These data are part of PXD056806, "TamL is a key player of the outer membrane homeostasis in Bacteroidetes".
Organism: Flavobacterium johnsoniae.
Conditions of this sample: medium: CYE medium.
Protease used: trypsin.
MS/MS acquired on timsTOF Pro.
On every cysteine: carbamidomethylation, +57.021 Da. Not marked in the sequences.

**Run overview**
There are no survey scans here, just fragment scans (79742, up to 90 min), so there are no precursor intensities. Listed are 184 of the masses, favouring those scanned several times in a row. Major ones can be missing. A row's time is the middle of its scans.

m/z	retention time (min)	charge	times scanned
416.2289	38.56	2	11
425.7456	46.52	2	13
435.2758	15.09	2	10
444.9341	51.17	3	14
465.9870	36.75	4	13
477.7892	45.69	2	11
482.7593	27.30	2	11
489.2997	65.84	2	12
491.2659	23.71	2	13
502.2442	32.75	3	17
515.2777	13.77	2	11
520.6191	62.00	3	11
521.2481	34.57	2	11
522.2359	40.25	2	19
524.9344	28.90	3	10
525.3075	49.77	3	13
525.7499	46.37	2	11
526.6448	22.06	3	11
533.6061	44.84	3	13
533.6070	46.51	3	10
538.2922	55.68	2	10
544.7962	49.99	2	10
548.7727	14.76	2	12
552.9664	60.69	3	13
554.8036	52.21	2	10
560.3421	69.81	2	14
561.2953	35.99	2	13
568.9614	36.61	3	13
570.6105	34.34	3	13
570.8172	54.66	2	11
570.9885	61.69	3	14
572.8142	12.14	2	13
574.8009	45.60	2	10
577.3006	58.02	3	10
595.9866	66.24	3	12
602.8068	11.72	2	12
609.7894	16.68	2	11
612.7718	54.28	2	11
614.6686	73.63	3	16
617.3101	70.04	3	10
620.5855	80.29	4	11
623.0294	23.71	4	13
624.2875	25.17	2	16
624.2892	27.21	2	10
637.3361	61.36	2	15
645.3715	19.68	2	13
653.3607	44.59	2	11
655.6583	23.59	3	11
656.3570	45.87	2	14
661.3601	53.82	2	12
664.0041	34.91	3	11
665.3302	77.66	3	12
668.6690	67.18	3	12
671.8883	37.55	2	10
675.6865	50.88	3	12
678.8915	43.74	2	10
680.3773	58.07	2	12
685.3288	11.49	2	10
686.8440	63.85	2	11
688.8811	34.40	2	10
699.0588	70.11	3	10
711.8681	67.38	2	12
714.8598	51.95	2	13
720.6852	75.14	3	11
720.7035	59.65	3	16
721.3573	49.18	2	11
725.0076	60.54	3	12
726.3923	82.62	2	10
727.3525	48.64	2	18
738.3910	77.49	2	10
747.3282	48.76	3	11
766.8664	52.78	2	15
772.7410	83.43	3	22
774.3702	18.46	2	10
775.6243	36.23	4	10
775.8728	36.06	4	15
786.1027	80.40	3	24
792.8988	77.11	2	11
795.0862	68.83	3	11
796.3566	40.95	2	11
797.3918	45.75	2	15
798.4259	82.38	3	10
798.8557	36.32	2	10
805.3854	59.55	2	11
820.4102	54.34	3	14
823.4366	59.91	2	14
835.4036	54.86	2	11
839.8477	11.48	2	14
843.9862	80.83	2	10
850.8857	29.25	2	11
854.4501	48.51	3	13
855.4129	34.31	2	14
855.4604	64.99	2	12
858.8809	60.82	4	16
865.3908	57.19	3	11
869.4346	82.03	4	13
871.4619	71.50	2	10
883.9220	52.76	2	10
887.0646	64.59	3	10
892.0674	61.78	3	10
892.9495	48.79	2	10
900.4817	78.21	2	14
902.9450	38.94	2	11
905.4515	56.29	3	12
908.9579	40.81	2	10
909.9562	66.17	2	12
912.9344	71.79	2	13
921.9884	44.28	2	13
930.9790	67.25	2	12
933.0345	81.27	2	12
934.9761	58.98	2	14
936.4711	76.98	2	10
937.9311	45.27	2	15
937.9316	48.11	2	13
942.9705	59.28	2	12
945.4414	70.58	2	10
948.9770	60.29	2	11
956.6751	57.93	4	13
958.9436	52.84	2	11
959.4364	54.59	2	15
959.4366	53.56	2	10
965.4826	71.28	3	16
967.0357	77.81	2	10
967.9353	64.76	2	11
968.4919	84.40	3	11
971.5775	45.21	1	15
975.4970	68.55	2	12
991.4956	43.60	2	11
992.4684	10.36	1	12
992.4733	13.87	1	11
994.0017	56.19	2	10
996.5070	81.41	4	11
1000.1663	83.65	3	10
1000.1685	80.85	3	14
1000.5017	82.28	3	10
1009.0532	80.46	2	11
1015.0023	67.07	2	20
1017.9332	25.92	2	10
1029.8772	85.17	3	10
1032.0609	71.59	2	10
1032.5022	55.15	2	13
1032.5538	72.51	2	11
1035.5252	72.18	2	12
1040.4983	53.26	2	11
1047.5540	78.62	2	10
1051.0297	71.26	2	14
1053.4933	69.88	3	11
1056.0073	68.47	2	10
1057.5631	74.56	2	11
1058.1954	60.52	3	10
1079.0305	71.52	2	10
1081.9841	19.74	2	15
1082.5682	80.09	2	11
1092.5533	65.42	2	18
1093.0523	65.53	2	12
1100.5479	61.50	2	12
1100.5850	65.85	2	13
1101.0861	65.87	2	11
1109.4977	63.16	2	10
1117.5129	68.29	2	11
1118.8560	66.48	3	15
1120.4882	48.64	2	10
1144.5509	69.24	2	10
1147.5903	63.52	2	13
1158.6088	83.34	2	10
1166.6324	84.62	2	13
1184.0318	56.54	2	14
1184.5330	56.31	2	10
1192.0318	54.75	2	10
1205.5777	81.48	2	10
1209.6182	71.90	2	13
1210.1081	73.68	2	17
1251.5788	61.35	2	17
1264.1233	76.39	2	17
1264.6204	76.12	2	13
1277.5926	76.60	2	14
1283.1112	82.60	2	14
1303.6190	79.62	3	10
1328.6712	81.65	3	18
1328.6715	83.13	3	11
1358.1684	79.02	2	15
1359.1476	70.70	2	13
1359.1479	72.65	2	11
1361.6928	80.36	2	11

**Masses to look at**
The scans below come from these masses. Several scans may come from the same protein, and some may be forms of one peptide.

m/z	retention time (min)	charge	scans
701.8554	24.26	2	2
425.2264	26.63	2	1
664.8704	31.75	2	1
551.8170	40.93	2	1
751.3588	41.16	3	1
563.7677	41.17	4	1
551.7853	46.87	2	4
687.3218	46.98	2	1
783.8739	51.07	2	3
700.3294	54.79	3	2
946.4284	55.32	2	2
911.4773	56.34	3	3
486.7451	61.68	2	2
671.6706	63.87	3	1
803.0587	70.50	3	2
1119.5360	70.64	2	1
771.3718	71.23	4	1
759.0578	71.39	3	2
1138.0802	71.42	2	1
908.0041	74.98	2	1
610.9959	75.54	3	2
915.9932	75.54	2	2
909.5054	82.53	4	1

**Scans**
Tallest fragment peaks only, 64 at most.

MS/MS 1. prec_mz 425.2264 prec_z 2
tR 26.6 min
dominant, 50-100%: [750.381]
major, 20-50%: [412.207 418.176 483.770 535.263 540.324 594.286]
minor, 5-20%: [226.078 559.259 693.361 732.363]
Proposed peptide: VGVSWSSK (probable)
Protein: Beta-1,3-glucanase-like protein (Fjoh_0200, A5FNI7)
Labelled peaks:
| m/z | ion |
|---|---|
| 594.286 | y5 |
| 693.361 | y6 |
| 732.363 | y7-18 |
| 750.381 | y7 |

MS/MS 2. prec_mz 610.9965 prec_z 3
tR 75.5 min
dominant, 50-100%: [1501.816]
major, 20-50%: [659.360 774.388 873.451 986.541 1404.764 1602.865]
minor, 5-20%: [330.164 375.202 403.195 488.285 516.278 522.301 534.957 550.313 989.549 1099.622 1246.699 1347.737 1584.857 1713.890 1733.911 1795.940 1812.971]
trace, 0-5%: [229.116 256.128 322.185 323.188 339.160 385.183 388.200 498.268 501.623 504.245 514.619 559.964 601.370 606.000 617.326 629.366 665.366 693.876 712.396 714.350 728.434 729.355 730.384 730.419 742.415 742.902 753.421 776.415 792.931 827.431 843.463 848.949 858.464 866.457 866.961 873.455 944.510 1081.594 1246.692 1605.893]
Proposed peptide: VETPGTFILVDHSIFR (secure)
Protein: Copper-containing nitrite reductase (SAMN05444388_105164, A0A1M5NZE9)
Labelled peaks:
| m/z | ion |
|---|---|
| 229.116 | b2 |
| 256.128 | int TPG |
| 322.185 | y2 |
| 330.164 | b3 |
| 403.195 | int PGTF |
| 516.278 | int PGTFI |
| 522.301 | y4 |
| 534.957 | y14(3+) |
| 550.313 | y9(2+) |
| 629.366 | int PGTFIL |
| 659.360 | y5 |
| 665.366 | y11-18(2+) |
| 693.876 | y12-18(2+) |
| 714.350 | b7-18 |
| 742.415 | y13-18(2+) |
| 742.902 | y13-17(2+) |
| 774.388 | y6 |
| 792.931 | y14-18(2+) |
| 827.431 | b8-18 |
| 866.457 | y15(2+) |
| 866.961 | y15(2+)+i |
| 873.455 | y7 |
| 986.541 | y8 |
| 1099.622 | y9 |
| 1246.692 | y10 |
| 1347.737 | y11 |
| 1404.764 | y12 |
| 1501.816 | y13 |
| 1584.857 | y14-18 |
| 1602.865 | y14 |
| 1713.890 | y15-18 |

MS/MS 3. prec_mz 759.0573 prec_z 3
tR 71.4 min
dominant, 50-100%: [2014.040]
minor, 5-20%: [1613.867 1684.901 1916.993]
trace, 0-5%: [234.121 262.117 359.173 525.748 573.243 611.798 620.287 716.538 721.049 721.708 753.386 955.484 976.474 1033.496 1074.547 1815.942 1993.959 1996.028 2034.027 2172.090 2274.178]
Proposed peptide: NFPTMATPSFVANHNLSVVTK (probable)
Protein: TonB-dependent receptor, plug (Fjoh_4916, A5FA54)
Labelled peaks:
| m/z | ion |
|---|---|
| 234.121 | a2 |
| 262.117 | b2 |
| 359.173 | b3 |
| 573.243 | b5-18 |
| 753.386 | prec-17(3+) |
| 1613.867 | y15 |
| 1684.901 | y16 |
| 1815.942 | y17 |
| 1916.993 | y18 |
| 1996.028 | y19-18 |
| 2014.040 | y19 |

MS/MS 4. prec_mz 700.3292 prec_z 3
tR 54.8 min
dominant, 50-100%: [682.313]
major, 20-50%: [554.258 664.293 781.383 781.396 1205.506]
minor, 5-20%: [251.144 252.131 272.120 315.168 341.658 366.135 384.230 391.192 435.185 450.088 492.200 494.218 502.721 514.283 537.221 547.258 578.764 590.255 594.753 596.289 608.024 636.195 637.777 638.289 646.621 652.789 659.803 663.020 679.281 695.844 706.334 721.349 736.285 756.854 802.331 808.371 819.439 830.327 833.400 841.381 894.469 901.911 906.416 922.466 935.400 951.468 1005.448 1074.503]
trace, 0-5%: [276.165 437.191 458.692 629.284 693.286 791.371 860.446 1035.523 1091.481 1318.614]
Proposed peptide: AEAYYKDYSNLVQYDTR (secure)
Protein: TonB-dependent receptor, plug (Fjoh_4916, A5FA54)
Labelled peaks:
| m/z | ion |
|---|---|
| 272.120 | b3 |
| 276.165 | y2 |
| 315.168 | int SNL |
| 341.658 | y5(2+) |
| 391.192 | y3 |
| 435.185 | b4 |
| 502.721 | b8(2+) |
| 537.221 | y4-17 |
| 554.258 | y4 |
| 594.753 | b10-17(2+) |
| 659.803 | b11(2+) |
| 664.293 | y5-18 |
| 682.313 | y5 |
| 781.383 | y6 |
| 841.381 | b7 |
| 894.469 | y7 |
| 1005.448 | y16-18(2+) |
| 1091.481 | b9 |
| 1205.506 | b10 |
| 1318.614 | b11 |

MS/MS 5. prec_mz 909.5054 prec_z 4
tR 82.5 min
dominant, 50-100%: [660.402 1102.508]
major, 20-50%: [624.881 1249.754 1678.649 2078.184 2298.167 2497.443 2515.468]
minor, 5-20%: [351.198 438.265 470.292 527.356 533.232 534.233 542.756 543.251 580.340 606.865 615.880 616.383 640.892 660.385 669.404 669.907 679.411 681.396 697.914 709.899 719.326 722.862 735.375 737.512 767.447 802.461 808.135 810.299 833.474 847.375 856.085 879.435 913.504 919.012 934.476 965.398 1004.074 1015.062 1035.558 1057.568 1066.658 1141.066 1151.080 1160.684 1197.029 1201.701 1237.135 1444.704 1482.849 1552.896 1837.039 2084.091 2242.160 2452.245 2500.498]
Proposed peptide: VSVLKPLDIVTTAGSAGNIVAALQTLPGTQSVGEDGR (probable)
Protein: TonB-dependent receptor, plug (Fjoh_4916, A5FA54)
Labelled peaks:
| m/z | ion |
|---|---|
| 527.356 | b5 |
| 533.232 | y5 |
| 542.756 | y11-18(2+) |
| 543.251 | y11-17(2+) |
| 624.881 | b12-18(2+) |
| 660.402 | b13-18(2+) |
| 669.404 | b13(2+) |
| 669.907 | b13(2+)+i |
| 697.914 | b14(2+) |
| 719.326 | y7 |
| 722.862 | y14(2+) |
| 847.375 | y8 |
| 919.012 | b19(2+) |
| 1004.074 | b21(2+) |
| 1102.508 | y11 |
| 1141.066 | y24-17(2+) |
| 1201.701 | b25-18(2+) |
| 1249.754 | b12-17 |
| 1444.704 | y14 |
| 1552.896 | b16 |
| 1837.039 | b19 |
| 2078.184 | b22 |
| 2298.167 | y24 |
| 2452.245 | y26-18 |
| 2515.468 | b26-18 |

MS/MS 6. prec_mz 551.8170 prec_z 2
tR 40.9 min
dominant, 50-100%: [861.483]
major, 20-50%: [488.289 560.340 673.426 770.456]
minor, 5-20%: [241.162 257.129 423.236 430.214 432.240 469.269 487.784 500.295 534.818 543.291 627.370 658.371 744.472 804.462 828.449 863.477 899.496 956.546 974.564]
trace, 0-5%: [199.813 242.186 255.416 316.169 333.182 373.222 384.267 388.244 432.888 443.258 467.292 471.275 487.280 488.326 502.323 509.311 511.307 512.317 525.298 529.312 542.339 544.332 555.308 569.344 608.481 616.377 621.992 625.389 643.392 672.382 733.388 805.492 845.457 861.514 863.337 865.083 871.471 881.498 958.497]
Proposed peptide: GALGMLKVEGK (secure)
Protein: Copper-containing nitrite reductase (SAMN05444388_105164, A0A1M5NZE9)
Labelled peaks:
| m/z | ion |
|---|---|
| 242.186 | int LK |
| 333.182 | y3 |
| 373.222 | int MLK |
| 430.214 | b5 |
| 432.240 | y4 |
| 487.784 | y9(2+) |
| 542.339 | y5-18 |
| 543.291 | b6 |
| 560.340 | y5 |
| 673.426 | y6 |
| 770.456 | b8 |
| 804.462 | y7 |
| 861.483 | y8 |
| 881.498 | b9-18 |
| 899.496 | b9 |
| 956.546 | y9-18 |
| 974.564 | y9 |

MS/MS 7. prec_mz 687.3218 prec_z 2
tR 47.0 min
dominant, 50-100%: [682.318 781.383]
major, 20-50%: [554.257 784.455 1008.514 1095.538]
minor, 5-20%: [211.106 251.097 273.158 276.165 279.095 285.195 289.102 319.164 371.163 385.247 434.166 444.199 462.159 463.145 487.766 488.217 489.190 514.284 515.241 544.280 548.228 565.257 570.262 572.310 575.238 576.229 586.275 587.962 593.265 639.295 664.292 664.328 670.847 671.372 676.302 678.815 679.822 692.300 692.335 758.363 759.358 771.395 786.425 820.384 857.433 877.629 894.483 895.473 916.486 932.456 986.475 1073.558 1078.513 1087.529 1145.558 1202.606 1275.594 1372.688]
Relative to scan 4, the neutral mass is about 725.34 Da lighter. The peaks in common include scan 4's y2, y4, y5, y6 and y7. Shifted by that mass: that scan's b11 to 593.265 (b5 here).
Proposed peptide: DYSNLVQYDTR (secure)
Protein: TonB-dependent receptor, plug (Fjoh_4916, A5FA54)
Labelled peaks:
| m/z | ion |
|---|---|
| 276.165 | y2 |
| 279.095 | b2 |
| 462.159 | b4-18 |
| 463.145 | b4-17 |
| 554.257 | y4 |
| 575.238 | b5-18 |
| 576.229 | b5-17 |
| 593.265 | b5 |
| 664.292 | y5-18 |
| 664.328 | a6 |
| 678.815 | prec-17(2+) |
| 682.318 | y5 |
| 692.335 | b6 |
| 781.383 | y6 |
| 820.384 | b7 |
| 894.483 | y7 |
| 1008.514 | y8 |
| 1078.513 | y9-17 |
| 1095.538 | y9 |
Probable second peptide in the scan: AKAETGLLMGTEVATAAHCK, 3+, precursor 687.02. Ions: y4 515.241, y5 586.275, b7 671.372, y7 758.363, b8 784.455, y8 857.433, y9 986.475, b12 1202.606

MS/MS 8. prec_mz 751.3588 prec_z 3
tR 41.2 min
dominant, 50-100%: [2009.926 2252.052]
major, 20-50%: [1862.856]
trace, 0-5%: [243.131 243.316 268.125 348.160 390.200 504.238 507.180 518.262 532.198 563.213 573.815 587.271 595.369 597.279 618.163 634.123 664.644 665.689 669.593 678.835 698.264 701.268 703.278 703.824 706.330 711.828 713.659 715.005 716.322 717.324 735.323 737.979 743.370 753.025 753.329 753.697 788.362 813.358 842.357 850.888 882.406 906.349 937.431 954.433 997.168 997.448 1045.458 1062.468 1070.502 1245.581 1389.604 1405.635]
Proposed peptide: LEFTDNKPNADKYENYYK (probable)
Protein: Beta-1,3-glucanase-like protein (Fjoh_0200, A5FNI7)
Labelled peaks:
| m/z | ion |
|---|---|
| 243.131 | b2 |
| 390.200 | b3 |
| 504.238 | y7(2+) |
| 587.271 | y4 |
| 597.279 | y9(2+) |
| 678.835 | b12-17(2+) |
| 713.659 | y17(3+) |
| 716.322 | y5 |
| 1245.581 | b11 |
| 1862.856 | y15 |
| 2009.926 | y16 |
| 2252.052 | prec |

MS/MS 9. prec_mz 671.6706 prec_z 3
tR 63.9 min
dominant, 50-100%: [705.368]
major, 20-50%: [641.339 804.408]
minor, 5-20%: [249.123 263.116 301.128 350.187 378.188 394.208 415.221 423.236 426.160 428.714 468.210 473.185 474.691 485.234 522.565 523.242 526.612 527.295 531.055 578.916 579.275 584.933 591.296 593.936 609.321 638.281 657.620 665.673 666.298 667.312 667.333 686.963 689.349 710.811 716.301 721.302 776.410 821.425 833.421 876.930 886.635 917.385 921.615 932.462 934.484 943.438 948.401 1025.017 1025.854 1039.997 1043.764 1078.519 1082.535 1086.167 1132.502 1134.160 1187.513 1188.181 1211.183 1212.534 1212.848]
Proposed peptide: HYILNYQFTQPGQTFR (secure)
Protein: TonB-dependent receptor, plug (Fjoh_4916, A5FA54)
Labelled peaks:
| m/z | ion |
|---|---|
| 301.128 | b2 |
| 423.236 | y3 |
| 527.295 | b4 |
| 591.296 | y5-17 |
| 641.339 | b5 |
| 665.673 | prec-18(3+) |
| 705.368 | y6 |
| 776.410 | a6 |
| 804.408 | b6 |
| 833.421 | y7 |
| 932.462 | b7 |
| 934.484 | y8 |

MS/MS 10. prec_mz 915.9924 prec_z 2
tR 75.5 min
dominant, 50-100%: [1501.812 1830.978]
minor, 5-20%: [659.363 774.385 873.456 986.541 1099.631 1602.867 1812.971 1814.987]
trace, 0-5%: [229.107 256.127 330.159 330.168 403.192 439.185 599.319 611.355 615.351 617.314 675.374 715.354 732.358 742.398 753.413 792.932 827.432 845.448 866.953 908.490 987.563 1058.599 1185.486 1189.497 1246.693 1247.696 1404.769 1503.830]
The same neutral mass as scan 2, in a different charge state and at about the same time. Shared peaks include scan 2's y6, y7, y8, y9, y10, y12, y13 and y14.
Proposed peptide: VETPGTFILVDHSIFR (secure)
Protein: Copper-containing nitrite reductase (SAMN05444388_105164, A0A1M5NZE9)
Labelled peaks:
| m/z | ion |
|---|---|
| 256.127 | int TPG |
| 330.168 | b3 |
| 659.363 | y5 |
| 732.358 | b7 |
| 742.398 | y13-18(2+) |
| 774.385 | y6 |
| 792.932 | y14-18(2+) |
| 827.432 | b8-18 |
| 845.448 | b8 |
| 873.456 | y7 |
| 986.541 | y8 |
| 1099.631 | y9 |
| 1246.693 | y10 |
| 1247.696 | y10+i |
| 1404.769 | y12 |
| 1501.812 | y13 |
| 1602.867 | y14 |
| 1830.978 | prec |

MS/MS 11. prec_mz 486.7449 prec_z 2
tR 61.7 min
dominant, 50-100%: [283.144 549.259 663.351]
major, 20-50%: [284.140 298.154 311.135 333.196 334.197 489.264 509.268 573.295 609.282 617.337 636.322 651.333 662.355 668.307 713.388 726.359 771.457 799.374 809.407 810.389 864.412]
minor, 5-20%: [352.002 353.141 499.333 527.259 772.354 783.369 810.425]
Proposed peptide: YFITDWK (secure)
Protein: TonB-dependent receptor, plug (Fjoh_4916, A5FA54)
Labelled peaks:
| m/z | ion |
|---|---|
| 283.144 | a2 |
| 311.135 | b2 |
| 549.259 | y4 |
| 662.355 | y5 |
| 809.407 | y6 |

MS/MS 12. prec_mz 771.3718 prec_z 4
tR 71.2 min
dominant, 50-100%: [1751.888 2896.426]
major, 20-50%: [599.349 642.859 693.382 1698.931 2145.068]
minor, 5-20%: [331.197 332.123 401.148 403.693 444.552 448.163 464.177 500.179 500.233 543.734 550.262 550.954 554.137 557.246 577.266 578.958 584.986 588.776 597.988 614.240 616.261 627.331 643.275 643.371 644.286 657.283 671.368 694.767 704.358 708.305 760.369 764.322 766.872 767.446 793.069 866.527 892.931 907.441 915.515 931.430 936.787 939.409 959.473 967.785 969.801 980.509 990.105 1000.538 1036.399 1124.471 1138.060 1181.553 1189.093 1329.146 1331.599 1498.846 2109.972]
Proposed peptide: NYADIMTEGEMEAELTSPPHVPKPVGNR (probable)
Protein: Copper-containing nitrite reductase (SAMN05444388_105164, A0A1M5NZE9)
Labelled peaks:
| m/z | ion |
|---|---|
| 332.123 | b3-17 |
| 464.177 | b4 |
| 577.266 | b5 |
| 599.349 | y11(2+) |
| 642.859 | y12(2+) |
| 693.382 | y13(2+) |
| 708.305 | b6 |
| 766.872 | prec-18(4+) |
| 767.446 | y7 |
| 866.527 | y8 |
| 1124.471 | b10 |
| 1498.846 | y14 |
| 1698.931 | y16 |
| 2145.068 | y20 |

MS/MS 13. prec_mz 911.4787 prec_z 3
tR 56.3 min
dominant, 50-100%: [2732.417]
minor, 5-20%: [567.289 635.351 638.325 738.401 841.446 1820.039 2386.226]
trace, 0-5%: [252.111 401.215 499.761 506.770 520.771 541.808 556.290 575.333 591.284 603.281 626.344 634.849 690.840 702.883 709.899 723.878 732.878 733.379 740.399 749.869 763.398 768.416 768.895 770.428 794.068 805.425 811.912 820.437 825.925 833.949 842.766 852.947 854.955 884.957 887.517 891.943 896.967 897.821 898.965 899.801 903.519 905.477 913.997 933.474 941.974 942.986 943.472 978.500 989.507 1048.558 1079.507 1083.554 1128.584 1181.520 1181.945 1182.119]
Proposed peptide: LPHNIDLHAVTGPGGGATSSLVAPGHEK (probable)
Protein: Copper-containing nitrite reductase (SAMN05444388_105164, A0A1M5NZE9)
Labelled peaks:
| m/z | ion |
|---|---|
| 567.289 | y5 |
| 575.333 | b5 |
| 634.849 | b12(2+) |
| 638.325 | y6 |
| 702.883 | b14-18(2+) |
| 723.878 | y16-18(2+) |
| 732.878 | y16(2+) |
| 733.379 | y16(2+)+i |
| 740.399 | b15(2+) |
| 768.895 | b16(2+) |
| 811.912 | y18(2+) |
| 852.947 | y19-17(2+) |
| 854.955 | b18(2+) |
| 896.967 | y20(2+) |
| 905.477 | prec-18(3+) |
| 933.474 | b20-17(2+) |
| 941.974 | b20(2+) |
| 989.507 | b21-18(2+) |
| 1083.554 | b23(2+) |
| 2732.417 | prec |

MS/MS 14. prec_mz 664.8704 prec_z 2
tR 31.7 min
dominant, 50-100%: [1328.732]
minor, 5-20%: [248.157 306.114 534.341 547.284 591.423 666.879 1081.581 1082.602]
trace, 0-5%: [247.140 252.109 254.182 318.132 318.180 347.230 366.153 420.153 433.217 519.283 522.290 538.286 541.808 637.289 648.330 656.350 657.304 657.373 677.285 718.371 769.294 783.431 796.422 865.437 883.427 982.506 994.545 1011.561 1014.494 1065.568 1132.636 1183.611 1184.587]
Proposed peptide: FVANHNLSVVTK (secure)
Protein: TonB-dependent receptor, plug (Fjoh_4916, A5FA54)
Labelled peaks:
| m/z | ion |
|---|---|
| 247.140 | b2 |
| 248.157 | y2 |
| 318.180 | b3 |
| 347.230 | y3 |
| 366.153 | int NHN |
| 433.217 | b8-18(2+) |
| 541.808 | y10(2+) |
| 656.350 | prec-17(2+) |
| 796.422 | b7 |
| 865.437 | b8-18 |
| 883.427 | b8 |
| 982.506 | b9 |
| 994.545 | y9-17 |
| 1011.561 | y9 |
| 1065.568 | y10-17 |
| 1081.581 | b10 |
| 1082.602 | y10 |
| 1328.732 | prec |

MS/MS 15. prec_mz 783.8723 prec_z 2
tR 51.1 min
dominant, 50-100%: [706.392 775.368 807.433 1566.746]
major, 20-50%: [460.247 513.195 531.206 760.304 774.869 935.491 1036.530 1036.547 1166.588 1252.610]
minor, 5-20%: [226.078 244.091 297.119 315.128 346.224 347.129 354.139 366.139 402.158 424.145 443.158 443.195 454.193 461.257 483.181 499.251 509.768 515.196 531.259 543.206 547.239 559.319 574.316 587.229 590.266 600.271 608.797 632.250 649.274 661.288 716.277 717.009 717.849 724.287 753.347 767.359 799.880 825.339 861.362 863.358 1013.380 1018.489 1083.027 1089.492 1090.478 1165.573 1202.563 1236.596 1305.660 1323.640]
Proposed peptide: GGEASETQTFVDGIR (secure)
Protein: TonB-dependent receptor, plug (Fjoh_4916, A5FA54)
Labelled peaks:
| m/z | ion |
|---|---|
| 226.078 | b3-18 |
| 244.091 | b3 |
| 297.119 | b4-18 |
| 315.128 | b4 |
| 402.158 | b5 |
| 460.247 | y4 |
| 509.768 | y9-18(2+) |
| 513.195 | b6-18 |
| 531.206 | b6 |
| 559.319 | y5 |
| 632.250 | b7 |
| 706.392 | y6 |
| 717.849 | y13-18(2+) |
| 760.304 | b8 |
| 774.869 | prec-18(2+) |
| 775.368 | prec-17(2+) |
| 807.433 | y7 |
| 861.362 | b9 |
| 935.491 | y8 |
| 1036.547 | y9 |
| 1089.492 | b11-18 |
| 1090.478 | b11-17 |
| 1165.573 | y10 |
| 1252.610 | y11 |
| 1305.660 | y12-18 |
| 1323.640 | y12 |

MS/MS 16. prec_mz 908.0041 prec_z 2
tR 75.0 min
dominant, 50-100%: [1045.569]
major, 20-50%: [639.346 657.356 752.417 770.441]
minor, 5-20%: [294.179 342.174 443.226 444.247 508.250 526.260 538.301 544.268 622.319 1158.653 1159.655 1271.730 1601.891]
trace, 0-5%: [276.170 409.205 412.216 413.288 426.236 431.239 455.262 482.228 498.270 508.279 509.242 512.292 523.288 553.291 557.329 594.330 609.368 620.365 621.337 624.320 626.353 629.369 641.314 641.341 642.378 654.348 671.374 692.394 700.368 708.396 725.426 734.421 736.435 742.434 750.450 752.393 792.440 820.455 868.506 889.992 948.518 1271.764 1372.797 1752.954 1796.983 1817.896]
Proposed peptide: NVQTTLIPAGGAAIVDFK (secure)
Protein: Copper-containing nitrite reductase (SAMN05444388_105164, A0A1M5NZE9)
Labelled peaks:
| m/z | ion |
|---|---|
| 276.170 | y2-18 |
| 294.179 | y2 |
| 342.174 | b3 |
| 409.205 | y3 |
| 443.226 | b4 |
| 444.247 | int QTTL |
| 508.279 | y4 |
| 523.288 | y11(2+) |
| 526.260 | b5-18 |
| 544.268 | b5 |
| 639.346 | b6-18 |
| 657.356 | b6 |
| 692.394 | y6 |
| 752.417 | b7-18 |
| 770.441 | b7 |
| 792.440 | y16-18(2+) |
| 820.455 | y8 |
| 948.518 | y10 |
| 1045.569 | y11 |
| 1158.653 | y12 |
| 1271.730 | y13 |
| 1372.797 | y14 |
| 1601.891 | y16 |

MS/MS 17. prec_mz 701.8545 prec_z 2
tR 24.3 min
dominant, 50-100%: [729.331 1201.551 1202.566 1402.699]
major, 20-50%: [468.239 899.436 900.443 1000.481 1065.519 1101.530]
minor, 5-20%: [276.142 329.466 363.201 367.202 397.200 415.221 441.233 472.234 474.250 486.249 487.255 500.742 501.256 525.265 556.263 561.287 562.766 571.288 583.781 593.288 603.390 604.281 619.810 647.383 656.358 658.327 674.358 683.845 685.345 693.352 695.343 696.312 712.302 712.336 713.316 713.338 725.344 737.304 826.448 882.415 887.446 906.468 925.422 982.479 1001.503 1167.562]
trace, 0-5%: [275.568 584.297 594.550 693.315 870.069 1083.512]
Proposed peptide: SLTTTGIQEGHMK (secure)
Protein: 3-hydroxy-3-methylglutaryl coenzyme A reductase (SAMN05444388_101523, A0A1M5GR14)
Labelled peaks:
| m/z | ion |
|---|---|
| 397.200 | y3-18 |
| 472.234 | y4 |
| 486.249 | b5-18 |
| 500.742 | y9(2+) |
| 561.287 | b6 |
| 593.288 | y11-17(2+) |
| 656.358 | b7-18 |
| 658.327 | y12(2+) |
| 674.358 | b7 |
| 693.352 | prec-17(2+) |
| 712.302 | y6-17 |
| 729.331 | y6 |
| 882.415 | y8-17 |
| 899.436 | y8 |
| 982.479 | y9-18 |
| 1000.481 | y9 |
| 1083.512 | y10-18 |
| 1101.530 | y10 |
| 1202.566 | y11 |
| 1402.699 | prec |

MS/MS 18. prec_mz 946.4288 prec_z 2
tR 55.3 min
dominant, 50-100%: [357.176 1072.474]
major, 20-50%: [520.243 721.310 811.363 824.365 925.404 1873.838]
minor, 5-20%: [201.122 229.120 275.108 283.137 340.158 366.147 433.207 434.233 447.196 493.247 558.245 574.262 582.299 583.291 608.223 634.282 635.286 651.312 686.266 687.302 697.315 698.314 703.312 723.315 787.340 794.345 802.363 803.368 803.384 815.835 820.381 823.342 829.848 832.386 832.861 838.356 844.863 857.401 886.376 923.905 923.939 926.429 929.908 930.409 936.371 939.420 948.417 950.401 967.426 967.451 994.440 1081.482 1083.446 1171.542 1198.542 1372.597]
Proposed peptide: DIQYNSVFNNN(deam)GSGYAK (probable)
Protein: TonB-dependent receptor, plug (Fjoh_4916, A5FA54)
Labelled peaks:
| m/z | ion |
|---|---|
| 201.122 | a2 |
| 229.120 | b2 |
| 357.176 | b3 |
| 520.243 | b4 |
| 582.299 | y6 |
| 634.282 | b5 |
| 697.315 | y7 |
| 703.312 | b6-18 |
| 721.310 | b6 |
| 794.345 | y8-17 |
| 802.363 | b7-18 |
| 803.368 | b7-17 |
| 811.363 | y8 |
| 820.381 | b7 |
| 832.386 | y15(2+) |
| 925.404 | y9 |
| 967.451 | b8 |
| 1072.474 | y10 |
| 1081.482 | b9 |
| 1171.542 | y11 |
| 1372.597 | y13 |

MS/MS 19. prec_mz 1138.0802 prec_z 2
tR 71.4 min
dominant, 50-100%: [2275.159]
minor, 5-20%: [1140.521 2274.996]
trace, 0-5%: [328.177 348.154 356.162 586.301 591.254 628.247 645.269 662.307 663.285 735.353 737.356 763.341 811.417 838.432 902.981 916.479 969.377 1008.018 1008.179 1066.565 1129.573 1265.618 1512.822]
Proposed peptide: NFPTMATPSFVANHNLSVVTK (uncertain)
Protein: TonB-dependent receptor, plug (Fjoh_4916, A5FA54), if the peptide is right
Labelled peaks:
| m/z | ion |
|---|---|
| 591.254 | b5 |
| 645.269 | b6-17 |
| 662.307 | b6 |
| 735.353 | a7 |
| 763.341 | b7 |
| 1129.573 | prec-17(2+) |
| 1512.822 | y14 |
| 2275.159 | prec |

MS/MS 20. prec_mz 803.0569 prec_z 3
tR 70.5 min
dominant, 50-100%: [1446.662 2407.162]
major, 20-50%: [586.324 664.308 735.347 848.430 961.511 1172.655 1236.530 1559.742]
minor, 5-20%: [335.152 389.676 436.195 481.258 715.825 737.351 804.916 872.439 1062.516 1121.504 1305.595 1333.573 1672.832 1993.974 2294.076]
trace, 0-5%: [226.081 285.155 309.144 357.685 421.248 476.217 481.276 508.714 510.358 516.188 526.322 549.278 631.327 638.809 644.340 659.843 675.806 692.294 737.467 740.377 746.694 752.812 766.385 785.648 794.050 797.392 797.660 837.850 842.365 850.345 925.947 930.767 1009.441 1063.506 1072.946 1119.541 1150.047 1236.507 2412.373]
Proposed peptide: IGNEGANADHAADPILLADITCR (secure)
Protein: Beta-1,3-glucanase-like protein (Fjoh_0200, A5FNI7)
Labelled peaks:
| m/z | ion |
|---|---|
| 285.155 | b3 |
| 335.152 | y2 |
| 436.195 | y3 |
| 481.258 | y8(2+) |
| 549.278 | y4 |
| 586.324 | y10(2+) |
| 664.308 | y5 |
| 735.347 | y6 |
| 797.392 | prec-17(3+) |
| 842.365 | b9 |
| 848.430 | y7 |
| 872.439 | b18(2+) |
| 961.511 | y8 |
| 1121.504 | b12 |
| 1236.530 | b13 |
| 1333.573 | b14 |
| 1446.662 | b15 |
| 1559.742 | b16 |
| 1672.832 | b17 |
| 1993.974 | y19 |
| 2294.076 | y22 |
| 2407.162 | prec |

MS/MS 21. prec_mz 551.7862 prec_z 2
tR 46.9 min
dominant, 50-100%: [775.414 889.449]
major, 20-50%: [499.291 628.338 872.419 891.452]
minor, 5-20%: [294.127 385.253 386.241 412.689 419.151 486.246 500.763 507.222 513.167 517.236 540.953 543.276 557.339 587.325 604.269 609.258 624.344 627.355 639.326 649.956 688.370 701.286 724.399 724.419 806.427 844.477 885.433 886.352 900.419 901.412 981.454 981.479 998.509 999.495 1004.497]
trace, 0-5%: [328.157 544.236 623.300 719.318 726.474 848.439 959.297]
Proposed peptide: NVNFENPIR (secure)
Protein: TonB-dependent receptor, plug (Fjoh_4916, A5FA54)
Labelled peaks:
| m/z | ion |
|---|---|
| 328.157 | b3 |
| 385.253 | y3 |
| 486.246 | y8-17(2+) |
| 499.291 | y4 |
| 604.269 | b5 |
| 628.338 | y5 |
| 701.286 | b6-17 |
| 872.419 | y7-17 |
| 889.449 | y7 |

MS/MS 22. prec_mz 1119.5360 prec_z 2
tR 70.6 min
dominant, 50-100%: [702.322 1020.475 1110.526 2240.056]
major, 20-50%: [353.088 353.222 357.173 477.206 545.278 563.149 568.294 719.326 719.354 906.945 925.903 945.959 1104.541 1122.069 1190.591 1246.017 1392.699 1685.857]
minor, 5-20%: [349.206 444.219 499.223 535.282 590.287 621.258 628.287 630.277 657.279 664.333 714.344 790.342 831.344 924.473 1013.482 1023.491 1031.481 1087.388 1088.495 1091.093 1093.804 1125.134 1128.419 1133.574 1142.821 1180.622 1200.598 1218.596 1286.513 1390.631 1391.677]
Proposed peptide: EINSQFESIGLGGANGEWTTK (probable)
Protein: Beta-1,3-glucanase-like protein (Fjoh_0200, A5FNI7)
Labelled peaks:
| m/z | ion |
|---|---|
| 349.206 | y3 |
| 357.173 | b3 |
| 477.206 | int NSQF |
| 535.282 | y4 |
| 664.333 | y5 |
| 702.322 | b6-17 |
| 719.326 | b6 |
| 831.344 | b7-17 |
| 1020.475 | y10 |
| 1031.481 | b9-17 |
| 1088.495 | b10-17 |
| 1110.526 | prec-18(2+) |
| 1133.574 | y11 |
| 1190.591 | y12 |
| 1200.598 | b11-18 |
| 1218.596 | b11 |

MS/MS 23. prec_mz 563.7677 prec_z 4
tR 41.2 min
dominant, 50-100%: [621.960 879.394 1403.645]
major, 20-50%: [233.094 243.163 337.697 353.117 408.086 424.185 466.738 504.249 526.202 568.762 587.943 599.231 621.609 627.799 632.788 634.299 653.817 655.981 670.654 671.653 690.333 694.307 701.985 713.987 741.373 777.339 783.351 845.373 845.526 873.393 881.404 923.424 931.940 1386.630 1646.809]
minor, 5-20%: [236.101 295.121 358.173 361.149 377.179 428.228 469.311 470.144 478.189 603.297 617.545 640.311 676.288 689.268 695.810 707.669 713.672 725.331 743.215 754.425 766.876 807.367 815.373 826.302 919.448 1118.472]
Proposed peptide: LEFTDNKPNADKYENYYK (probable)
Protein: Beta-1,3-glucanase-like protein (Fjoh_0200, A5FNI7)
Labelled peaks:
| m/z | ion |
|---|---|
| 358.173 | int DNK |
| 504.249 | y7(2+) |
| 587.943 | y14(3+) |
| 670.654 | y16(3+) |
| 694.307 | y11-17(2+) |
| 713.672 | y17(3+) |
| 766.876 | y12(2+) |
| 815.373 | y13-17(2+) |
| 879.394 | y6 |
| 881.404 | y14(2+) |
| 923.424 | y15-17(2+) |
| 931.940 | y15(2+) |
| 1386.630 | y11-18 |
| 1646.809 | y13 |

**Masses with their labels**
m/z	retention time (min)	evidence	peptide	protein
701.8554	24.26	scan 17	SLTTTGIQEGHMK	3-hydroxy-3-methylglutaryl coenzyme A reductase (A0A1M5GR14)
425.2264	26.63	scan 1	VGVSWSSK	Beta-1,3-glucanase-like protein (A5FNI7)
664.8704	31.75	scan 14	FVANHNLSVVTK	TonB-dependent receptor, plug (A5FA54)
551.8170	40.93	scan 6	GALGMLKVEGK	Copper-containing nitrite reductase (A0A1M5NZE9)
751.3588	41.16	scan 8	LEFTDNKPNADKYENYYK	Beta-1,3-glucanase-like protein (A5FNI7)
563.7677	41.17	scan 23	LEFTDNKPNADKYENYYK	Beta-1,3-glucanase-like protein (A5FNI7)
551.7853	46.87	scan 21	NVNFENPIR	TonB-dependent receptor, plug (A5FA54)
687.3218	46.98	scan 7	DYSNLVQYDTR	TonB-dependent receptor, plug (A5FA54)
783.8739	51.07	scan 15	GGEASETQTFVDGIR	TonB-dependent receptor, plug (A5FA54)
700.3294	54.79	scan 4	AEAYYKDYSNLVQYDTR	TonB-dependent receptor, plug (A5FA54)
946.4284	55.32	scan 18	DIQYNSVFNNN(deam)GSGYAK	TonB-dependent receptor, plug (A5FA54)
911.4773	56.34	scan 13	LPHNIDLHAVTGPGGGATSSLVAPGHEK	Copper-containing nitrite reductase (A0A1M5NZE9)
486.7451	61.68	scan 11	YFITDWK	TonB-dependent receptor, plug (A5FA54)
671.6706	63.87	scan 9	HYILNYQFTQPGQTFR	TonB-dependent receptor, plug (A5FA54)
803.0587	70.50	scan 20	IGNEGANADHAADPILLADITCR	Beta-1,3-glucanase-like protein (A5FNI7)
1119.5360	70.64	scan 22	EINSQFESIGLGGANGEWTTK	Beta-1,3-glucanase-like protein (A5FNI7)
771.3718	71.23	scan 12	NYADIMTEGEMEAELTSPPHVPKPVGNR	Copper-containing nitrite reductase (A0A1M5NZE9)
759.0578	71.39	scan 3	NFPTMATPSFVANHNLSVVTK	TonB-dependent receptor, plug (A5FA54)
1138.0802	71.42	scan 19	NFPTMATPSFVANHNLSVVTK (uncertain)	TonB-dependent receptor, plug (A5FA54), if the peptide is right
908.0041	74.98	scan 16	NVQTTLIPAGGAAIVDFK	Copper-containing nitrite reductase (A0A1M5NZE9)
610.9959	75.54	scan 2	VETPGTFILVDHSIFR	Copper-containing nitrite reductase (A0A1M5NZE9)
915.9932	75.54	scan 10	VETPGTFILVDHSIFR	Copper-containing nitrite reductase (A0A1M5NZE9)
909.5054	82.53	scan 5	VSVLKPLDIVTTAGSAGNIVAALQTLPGTQSVGEDGR	TonB-dependent receptor, plug (A5FA54)

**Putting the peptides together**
- Scans 1, 8, 20, 22 and 23: 4 peptides of Beta-1,3-glucanase-like protein (Fjoh_0200, A5FNI7). These scans cover residues 88-105, 142-162, 370-377 and 483-505 of its 726 residues.
- Scans 2, 6, 10, 12, 13 and 16: 5 peptides of Copper-containing nitrite reductase (SAMN05444388_105164, A0A1M5NZE9). These scans cover residues 32-59, 117-144, 285-318 and 323-333 of its 479 residues.
- Scans 3, 4, 5, 7, 9, 11, 14, 15, 18 and 21: 10 peptides of TonB-dependent receptor, plug (Fjoh_4916, A5FA54). These scans cover residues 119-155, 160-174, 315-323, 502-551 and 583-610 of its 719 residues. Scan 19 may belong here too.